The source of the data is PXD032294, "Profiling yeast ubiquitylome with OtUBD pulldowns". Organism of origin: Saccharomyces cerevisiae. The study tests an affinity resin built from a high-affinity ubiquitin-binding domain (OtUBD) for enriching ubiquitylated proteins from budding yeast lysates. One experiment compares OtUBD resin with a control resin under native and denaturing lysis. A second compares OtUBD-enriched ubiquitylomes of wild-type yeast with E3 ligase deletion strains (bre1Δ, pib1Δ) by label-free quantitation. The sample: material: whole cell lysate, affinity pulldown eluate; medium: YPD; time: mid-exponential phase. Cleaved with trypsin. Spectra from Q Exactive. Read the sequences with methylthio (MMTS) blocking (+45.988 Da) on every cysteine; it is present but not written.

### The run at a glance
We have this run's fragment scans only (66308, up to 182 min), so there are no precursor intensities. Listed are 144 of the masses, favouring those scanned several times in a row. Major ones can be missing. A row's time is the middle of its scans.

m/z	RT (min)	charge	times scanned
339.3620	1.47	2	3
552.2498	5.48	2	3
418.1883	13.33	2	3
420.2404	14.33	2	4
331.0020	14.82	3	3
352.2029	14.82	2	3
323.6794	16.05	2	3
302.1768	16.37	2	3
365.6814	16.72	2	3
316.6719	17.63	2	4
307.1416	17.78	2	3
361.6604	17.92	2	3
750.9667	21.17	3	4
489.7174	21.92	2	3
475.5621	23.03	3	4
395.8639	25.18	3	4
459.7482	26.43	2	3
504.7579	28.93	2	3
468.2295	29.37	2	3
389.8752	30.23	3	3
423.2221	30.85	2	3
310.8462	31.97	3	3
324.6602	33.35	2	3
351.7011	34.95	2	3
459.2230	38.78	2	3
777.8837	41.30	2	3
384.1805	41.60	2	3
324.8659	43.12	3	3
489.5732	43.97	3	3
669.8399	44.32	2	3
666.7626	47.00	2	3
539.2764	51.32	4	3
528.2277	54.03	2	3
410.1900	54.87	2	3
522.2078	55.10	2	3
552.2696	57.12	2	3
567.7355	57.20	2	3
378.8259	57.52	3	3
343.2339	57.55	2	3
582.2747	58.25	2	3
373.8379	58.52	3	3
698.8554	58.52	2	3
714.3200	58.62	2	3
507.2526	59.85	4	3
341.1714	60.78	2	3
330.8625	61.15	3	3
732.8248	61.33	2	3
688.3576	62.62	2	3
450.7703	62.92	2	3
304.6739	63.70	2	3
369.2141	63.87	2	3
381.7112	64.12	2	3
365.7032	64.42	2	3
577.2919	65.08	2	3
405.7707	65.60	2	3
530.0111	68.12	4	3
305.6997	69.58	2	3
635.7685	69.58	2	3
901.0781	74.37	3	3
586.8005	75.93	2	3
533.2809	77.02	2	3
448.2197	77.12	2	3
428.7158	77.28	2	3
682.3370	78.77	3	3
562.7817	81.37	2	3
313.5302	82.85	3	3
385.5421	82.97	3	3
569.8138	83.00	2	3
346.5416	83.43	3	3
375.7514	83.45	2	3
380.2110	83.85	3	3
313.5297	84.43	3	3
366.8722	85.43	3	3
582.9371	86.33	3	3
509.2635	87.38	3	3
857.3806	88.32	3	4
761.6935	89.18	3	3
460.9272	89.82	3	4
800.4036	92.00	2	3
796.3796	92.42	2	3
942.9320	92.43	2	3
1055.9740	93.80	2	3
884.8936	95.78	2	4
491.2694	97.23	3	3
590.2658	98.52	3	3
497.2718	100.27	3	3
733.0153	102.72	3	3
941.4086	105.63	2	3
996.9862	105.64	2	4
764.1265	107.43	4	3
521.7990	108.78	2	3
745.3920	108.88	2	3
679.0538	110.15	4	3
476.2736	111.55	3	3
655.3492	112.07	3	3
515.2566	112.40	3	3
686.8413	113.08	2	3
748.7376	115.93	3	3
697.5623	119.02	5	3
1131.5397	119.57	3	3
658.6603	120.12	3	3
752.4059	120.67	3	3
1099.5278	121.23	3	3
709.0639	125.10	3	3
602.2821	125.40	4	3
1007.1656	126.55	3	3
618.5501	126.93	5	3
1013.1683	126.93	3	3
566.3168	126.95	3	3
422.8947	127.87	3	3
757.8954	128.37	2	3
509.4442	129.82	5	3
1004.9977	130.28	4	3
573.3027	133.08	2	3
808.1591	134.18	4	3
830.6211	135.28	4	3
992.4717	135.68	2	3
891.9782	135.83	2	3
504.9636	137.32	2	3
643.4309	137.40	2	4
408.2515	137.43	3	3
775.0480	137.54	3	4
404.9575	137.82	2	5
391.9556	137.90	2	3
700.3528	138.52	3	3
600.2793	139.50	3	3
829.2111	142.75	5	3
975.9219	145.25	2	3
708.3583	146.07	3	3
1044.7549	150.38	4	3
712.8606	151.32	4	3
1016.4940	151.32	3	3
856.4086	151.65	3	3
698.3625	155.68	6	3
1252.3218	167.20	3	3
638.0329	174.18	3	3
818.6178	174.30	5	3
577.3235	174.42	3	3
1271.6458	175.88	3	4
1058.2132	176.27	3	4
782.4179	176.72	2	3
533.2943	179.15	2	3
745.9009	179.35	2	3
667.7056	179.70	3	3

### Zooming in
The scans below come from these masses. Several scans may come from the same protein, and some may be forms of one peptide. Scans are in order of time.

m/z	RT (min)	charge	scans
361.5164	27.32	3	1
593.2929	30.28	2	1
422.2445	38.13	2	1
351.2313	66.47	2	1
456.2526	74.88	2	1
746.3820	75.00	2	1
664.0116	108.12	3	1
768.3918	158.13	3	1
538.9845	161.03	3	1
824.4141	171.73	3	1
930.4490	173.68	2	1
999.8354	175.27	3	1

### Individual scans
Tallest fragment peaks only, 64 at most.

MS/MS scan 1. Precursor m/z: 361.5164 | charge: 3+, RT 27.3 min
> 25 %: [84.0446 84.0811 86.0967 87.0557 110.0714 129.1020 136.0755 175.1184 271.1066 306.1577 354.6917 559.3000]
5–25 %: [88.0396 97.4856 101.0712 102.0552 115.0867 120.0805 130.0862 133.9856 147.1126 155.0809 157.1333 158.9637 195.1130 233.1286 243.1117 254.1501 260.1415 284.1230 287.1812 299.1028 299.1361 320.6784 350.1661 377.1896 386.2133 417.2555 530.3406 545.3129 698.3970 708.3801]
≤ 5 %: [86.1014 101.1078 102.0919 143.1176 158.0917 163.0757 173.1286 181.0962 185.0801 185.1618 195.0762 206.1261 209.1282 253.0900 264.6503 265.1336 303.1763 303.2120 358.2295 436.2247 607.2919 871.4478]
Peptide candidates:
1. NPYYQNKR (0.99)
Protein: RNA-binding protein MRN1 (MRN1, Q08925)
Fragment ions: 84.04: imm. Q-NH3, 84.08: imm. K-NH3, 87.06: a1+, 101.07: imm. Q, 101.11: imm. K, 136.08: imm. Y, 158.09: y1-NH3+, 175.12: y1+, 195.08: b2-NH3+, 209.13: y3++, 264.65: y4-NH3++, 303.21: y2+, 354.69: y5++, 417.26: y3+, 436.22: y6++, 545.31: y4+, 708.38: y5+, 871.45: y6+

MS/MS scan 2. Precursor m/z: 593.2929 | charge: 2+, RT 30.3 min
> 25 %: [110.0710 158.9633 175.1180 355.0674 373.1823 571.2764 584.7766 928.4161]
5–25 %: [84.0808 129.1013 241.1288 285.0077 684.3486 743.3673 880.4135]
Peptide candidates:
1. TRDEIQHMR (0.99)
Protein: Pyruvate dehydrogenase E1 component subunit alpha, mitochondrial (PDA1, P16387)
Fragment ions: 110.07: imm. H, 175.12: y1+, 241.13: b2-NH3+, 373.18: b3+, 571.28: y4+, 584.78: p-NH3++, 684.35: y5+, 743.37: b6+, 880.41: b7+, 928.42: y7+

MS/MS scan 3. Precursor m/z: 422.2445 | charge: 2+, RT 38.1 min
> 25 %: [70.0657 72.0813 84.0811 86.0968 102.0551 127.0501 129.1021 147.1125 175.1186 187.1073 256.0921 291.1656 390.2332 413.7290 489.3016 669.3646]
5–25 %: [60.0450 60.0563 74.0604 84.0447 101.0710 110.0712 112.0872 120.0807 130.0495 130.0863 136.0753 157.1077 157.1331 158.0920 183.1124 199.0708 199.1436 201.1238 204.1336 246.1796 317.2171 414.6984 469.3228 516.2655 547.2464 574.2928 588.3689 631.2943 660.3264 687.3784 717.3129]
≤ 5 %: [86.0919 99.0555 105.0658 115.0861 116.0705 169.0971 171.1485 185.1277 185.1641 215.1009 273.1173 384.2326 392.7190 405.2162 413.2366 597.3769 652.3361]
Peptide candidates:
1. RLNIGDR (0.99)
Protein: RNA-binding protein MRN1 (MRN1, Q08925)
Fragment ions: 86.10: imm. L/I, 112.09: imm. R-NH3, 157.11: y1-H2O+, 158.09: y1-NH3+, 175.12: y1+, 273.12: y2-NH3+, 384.23: b3+, 413.24: p-H2O++, 413.73: p-NH3++, 574.29: y5+, 652.34: b6-NH3+, 669.36: b6+, 687.38: y6+

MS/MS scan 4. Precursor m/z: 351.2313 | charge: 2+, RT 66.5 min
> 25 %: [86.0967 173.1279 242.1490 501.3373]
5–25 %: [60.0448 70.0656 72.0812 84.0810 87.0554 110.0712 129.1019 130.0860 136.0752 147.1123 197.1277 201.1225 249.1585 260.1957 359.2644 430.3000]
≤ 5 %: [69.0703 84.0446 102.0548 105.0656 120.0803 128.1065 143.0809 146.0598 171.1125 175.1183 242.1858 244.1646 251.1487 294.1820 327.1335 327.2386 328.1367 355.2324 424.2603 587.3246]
Peptide candidates:
1. SIAAVLK (0.99)
Protein: Importin subunit beta-3 (PSE1, P32337)
Fragment ions: 60.04: a1+, 72.08: imm. V, 84.08: imm. K-NH3, 86.10: imm. L/I, 129.10: y1-H2O+, 130.09: y1-NH3+, 143.08: internal AA, 147.11: y1+, 171.11: internal AV, 173.13: a2+, 201.12: b2+, 242.15: internal AAV, 242.19: y2-H2O+, 244.16: a3+, 260.20: y2+, 355.23: internal IAAV, 359.26: y3+, 430.30: y4+, 501.34: y5+

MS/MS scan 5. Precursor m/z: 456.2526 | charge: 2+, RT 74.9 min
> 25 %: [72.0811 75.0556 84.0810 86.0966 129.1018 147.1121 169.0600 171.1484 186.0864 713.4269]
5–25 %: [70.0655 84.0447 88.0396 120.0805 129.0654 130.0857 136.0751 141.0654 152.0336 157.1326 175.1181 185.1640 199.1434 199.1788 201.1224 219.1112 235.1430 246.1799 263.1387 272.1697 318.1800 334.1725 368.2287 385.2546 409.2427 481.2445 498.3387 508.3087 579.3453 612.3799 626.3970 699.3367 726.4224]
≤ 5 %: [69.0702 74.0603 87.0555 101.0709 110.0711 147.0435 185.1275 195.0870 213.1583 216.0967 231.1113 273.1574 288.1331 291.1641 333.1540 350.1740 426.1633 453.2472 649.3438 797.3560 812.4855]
Peptide candidates:
1. GQFAVYVK (0.99)
Protein: Importin subunit beta-3 (PSE1, P32337)
Fragment ions: 72.08: imm. V, 84.04: imm. Q-NH3, 84.08: imm. K-NH3, 101.07: imm. Q, 120.08: imm. F, 129.10: y1-H2O+, 130.09: y1-NH3+, 136.08: imm. Y, 147.11: y1+, 169.06: b2-NH3+, 186.09: b2+, 246.18: y2+, 318.18: internal FAV, 333.15: b3+, 334.17: internal AVY, 409.24: y3+, 481.24: internal FAVY, 508.31: y4+, 579.35: y5+
Likely co-fragmented peptide: VVTNLPIR, charge 2, m/z 456.29; its peaks: 175.12: y1+, 199.14: b2+, 385.25: y3+, 498.34: y4+, 612.38: y5+, 713.43: y6+

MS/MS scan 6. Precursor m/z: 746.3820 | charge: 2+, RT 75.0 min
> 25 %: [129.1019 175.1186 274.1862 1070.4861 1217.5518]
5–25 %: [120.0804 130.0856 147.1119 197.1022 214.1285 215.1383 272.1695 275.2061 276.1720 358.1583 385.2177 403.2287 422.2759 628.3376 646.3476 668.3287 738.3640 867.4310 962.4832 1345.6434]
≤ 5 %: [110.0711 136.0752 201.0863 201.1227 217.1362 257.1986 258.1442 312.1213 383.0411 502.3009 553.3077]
Peptide candidates:
1. GRIPEDTWDFKK (0.99)
Protein: Pyruvate dehydrogenase E1 component subunit alpha, mitochondrial (PDA1, P16387)
Fragment ions: 120.08: imm. F, 129.10: y1-H2O+, 130.09: y1-NH3+, 147.11: y1+, 197.10: b2-NH3+, 214.13: b2+, 275.21: y2+, 422.28: y3+, 553.31: b5+, 668.33: b6+, 1070.49: b9+, 1217.55: b10+, 1345.64: b11+

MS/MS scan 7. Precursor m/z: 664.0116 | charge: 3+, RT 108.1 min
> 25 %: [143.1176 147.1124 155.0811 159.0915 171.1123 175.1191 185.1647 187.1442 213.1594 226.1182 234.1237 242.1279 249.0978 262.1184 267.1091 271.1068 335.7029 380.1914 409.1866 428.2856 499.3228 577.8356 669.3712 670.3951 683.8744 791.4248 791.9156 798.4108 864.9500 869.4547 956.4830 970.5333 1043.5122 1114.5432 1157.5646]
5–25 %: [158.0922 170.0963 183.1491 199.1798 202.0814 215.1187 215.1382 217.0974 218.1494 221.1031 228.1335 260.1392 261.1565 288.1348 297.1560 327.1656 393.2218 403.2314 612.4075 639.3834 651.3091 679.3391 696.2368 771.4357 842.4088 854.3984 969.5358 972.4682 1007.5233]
Peptide candidates:
1. NFFSQPDINRPTISTPR (0.80)
Protein: MYND-type zinc finger protein MUB1 (MUB1, Q03162), if the peptide is right
Fragment ions: 158.09: y1-NH3+, 175.12: y1+, 234.12: a2+, 262.12: b2+, 409.19: b3+, 577.84: y10++, 683.87: y12++, 771.44: y7+, 791.42: y14++, 864.95: y15++

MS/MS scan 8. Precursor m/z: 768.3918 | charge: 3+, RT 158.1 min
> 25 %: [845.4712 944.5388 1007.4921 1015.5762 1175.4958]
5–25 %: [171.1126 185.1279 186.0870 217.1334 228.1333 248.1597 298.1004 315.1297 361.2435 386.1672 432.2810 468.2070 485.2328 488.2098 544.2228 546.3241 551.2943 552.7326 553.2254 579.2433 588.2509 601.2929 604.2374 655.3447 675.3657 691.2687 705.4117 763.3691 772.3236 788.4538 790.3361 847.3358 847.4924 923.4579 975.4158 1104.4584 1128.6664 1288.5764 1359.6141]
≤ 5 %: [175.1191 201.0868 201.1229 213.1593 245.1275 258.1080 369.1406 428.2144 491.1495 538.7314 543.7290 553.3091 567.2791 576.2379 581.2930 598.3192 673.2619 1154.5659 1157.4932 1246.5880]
Peptide candidates:
1. GFCHLSVGQEAIAVGIENAITK (0.99)
Protein: Pyruvate dehydrogenase E1 component subunit alpha, mitochondrial (PDA1, P16387)
Fragment ions: 171.11: internal AV, 185.13: internal AI, 186.09: internal GQ, 201.09: internal EA, 201.12: internal LS, 228.13: internal AVG, 248.16: y2+, 258.11: internal QE, 315.13: internal GQE, 361.24: y3+, 386.17: internal GQEA, 428.21: internal IENA, 432.28: y4+, 488.21: b9++, 491.15: b4+, 543.73: b10-H2O++, 544.22: b10-NH3++, 546.32: y5+, 552.73: b10++, 576.24: a5+, 579.24: b11-H2O++, 588.25: b11++, 604.24: b5+, 673.26: b6-H2O+, 675.37: y6+, 691.27: b6+, 772.32: b7-H2O+, 788.45: y7+, 790.34: b7+, 845.47: y8+, 944.54: y9+, 975.42: b9+, 1015.58: y10+, 1104.46: b10+, 1128.67: y11+, 1157.49: b11-H2O+, 1175.50: b11+, 1288.58: b12+, 1359.61: b13+

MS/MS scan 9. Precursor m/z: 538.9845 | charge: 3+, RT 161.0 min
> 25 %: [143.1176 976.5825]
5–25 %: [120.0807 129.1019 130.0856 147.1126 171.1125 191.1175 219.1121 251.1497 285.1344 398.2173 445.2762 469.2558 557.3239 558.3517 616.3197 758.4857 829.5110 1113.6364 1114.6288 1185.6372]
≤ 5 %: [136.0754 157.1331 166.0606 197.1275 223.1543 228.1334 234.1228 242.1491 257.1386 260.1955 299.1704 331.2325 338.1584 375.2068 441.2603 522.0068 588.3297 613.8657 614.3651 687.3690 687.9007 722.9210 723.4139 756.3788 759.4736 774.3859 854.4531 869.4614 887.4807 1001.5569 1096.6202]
Peptide candidates:
1. GIAFIHFASILNAIK (0.99)
Protein: RNA-binding protein MRN1 (MRN1, Q08925)
Fragment ions: 120.08: imm. F, 129.10: y1-H2O+, 130.09: y1-NH3+, 143.12: a2+, 147.11: y1+, 171.11: b2+, 191.12: internal AF-CO, 219.11: internal AF, 223.15: internal IH-CO, 228.13: internal LN, 242.15: b3+, 251.15: internal IH, 257.14: internal HF-CO, 260.20: y2+, 285.13: internal HF, 299.17: internal LNA, 331.23: y3+, 398.22: internal FIH, 445.28: y4+, 469.26: internal AFIH, 557.32: y10++, 613.87: y11++, 614.37: y11++ isotope, 722.92: y13++, 829.51: y8+, 976.58: y9+, 1096.62: y10-NH3+, 1113.64: y10+

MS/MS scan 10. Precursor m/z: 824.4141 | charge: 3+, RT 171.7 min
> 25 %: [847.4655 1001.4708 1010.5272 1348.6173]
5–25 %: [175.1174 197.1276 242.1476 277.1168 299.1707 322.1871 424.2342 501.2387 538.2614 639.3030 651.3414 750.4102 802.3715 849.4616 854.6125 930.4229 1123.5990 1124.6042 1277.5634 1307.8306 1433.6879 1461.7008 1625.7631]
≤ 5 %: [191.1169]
Peptide candidates:
1. [Gln->pyro-Glu]-QREEIYQAFEAIYPVLSEFR (0.99)
Protein: TATA-box-binding protein (SPT15, P13393)
Fragment ions: 175.12: y1+, 197.13: internal PV, 277.12: internal FE, 322.19: y2+, 424.23: y7++, 501.24: b8++, 538.26: y4+, 639.30: b5+, 651.34: y5+, 750.41: y6+, 802.37: b6+, 847.47: y7+, 930.42: b7+, 1001.47: b8+, 1010.53: y8+, 1123.60: y9+, 1124.60: y9+ isotope, 1277.56: b10+, 1348.62: b11+, 1461.70: b12+

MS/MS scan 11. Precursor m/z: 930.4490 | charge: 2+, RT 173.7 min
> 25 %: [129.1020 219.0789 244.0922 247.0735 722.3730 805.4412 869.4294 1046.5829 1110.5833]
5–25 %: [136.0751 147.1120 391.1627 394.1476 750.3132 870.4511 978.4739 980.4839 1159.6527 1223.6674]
Peptide candidates:
1. DMFDQIIQFTDM[Oxidation]VIK (0.99)
Protein: Importin subunit beta-3 (PSE1, P32337)
Fragment ions: 129.10: y1-H2O+, 147.11: y1+, 219.08: a2+, 244.09: internal DQ, 247.07: b2+, 391.16: internal FDQ, 394.15: b3+, 722.37: y6+, 750.31: b6+, 805.44: y7-CH4SO+, 869.43: y7+, 980.48: y8-NH3+, 1046.58: y9-CH4SO+, 1110.58: y9+, 1223.67: y10+

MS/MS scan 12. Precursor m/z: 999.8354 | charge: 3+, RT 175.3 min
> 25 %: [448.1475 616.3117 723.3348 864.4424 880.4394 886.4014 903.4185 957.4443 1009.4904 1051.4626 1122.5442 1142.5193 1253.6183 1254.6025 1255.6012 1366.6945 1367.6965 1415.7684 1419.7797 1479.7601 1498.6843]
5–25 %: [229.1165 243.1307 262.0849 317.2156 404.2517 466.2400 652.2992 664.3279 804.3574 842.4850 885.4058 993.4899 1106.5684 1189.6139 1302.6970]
Peptide candidates:
1. NM[Oxidation]DAATALVGSGPAFVLLM[Oxidation]LESLMESGLK (0.90)
Protein: Pyrroline-5-carboxylate reductase (PRO3, P32263)
Fragment ions: 243.13: internal LE, 262.08: b2+, 317.22: y3+, 404.25: y4+, 448.15: b4+, 664.33: y6+, 804.36: b8+, 864.44: y8+, 885.41: b9-H2O+, 886.40: b9-NH3+, 903.42: b9+, 993.49: y9+, 1106.57: y10+, 1189.61: y11-CH4SO+, 1253.62: y11+, 1302.70: y26-NH3++, 1366.69: y12+, 1367.70: y12+ isotope, 1415.77: y13-CH4SO+, 1479.76: y13+

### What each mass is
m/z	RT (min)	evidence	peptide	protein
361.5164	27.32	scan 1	NPYYQNKR	MRN1
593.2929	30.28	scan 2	TRDEIQHMR	PDA1
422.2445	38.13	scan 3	RLNIGDR	MRN1
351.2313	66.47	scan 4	SIAAVLK	PSE1
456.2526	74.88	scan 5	GQFAVYVK	PSE1
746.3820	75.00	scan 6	GRIPEDTWDFKK	PDA1
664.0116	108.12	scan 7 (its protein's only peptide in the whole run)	NFFSQPDINRPTISTPR (uncertain)	MUB1, if the peptide is right (rests on one peptide)
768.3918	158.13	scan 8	GFCHLSVGQEAIAVGIENAITK	PDA1
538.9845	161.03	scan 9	GIAFIHFASILNAIK	MRN1
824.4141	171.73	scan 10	[Gln->pyro-Glu]-QREEIYQAFEAIYPVLSEFR	SPT15
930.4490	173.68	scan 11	DMFDQIIQFTDM[Oxidation]VIK	PSE1
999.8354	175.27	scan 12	NM[Oxidation]DAATALVGSGPAFVLLM[Oxidation]LESLMESGLK	PRO3

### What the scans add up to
- Scans 1, 3 and 9: 3 peptides of RNA-binding protein MRN1 (MRN1, Q08925). These scans cover residues 259-265, 333-347 and 356-363 of its 612 residues.
- Scans 2, 6 and 8: 3 peptides of Pyruvate dehydrogenase E1 component subunit alpha, mitochondrial (PDA1, P16387). These scans cover residues 109-130, 323-331 and 402-413 of its 420 residues.
- Scans 4, 5 and 11: 3 peptides of Importin subunit beta-3 (PSE1, P32337). These scans cover residues 259-273, 691-698 and 841-847 of its 1089 residues.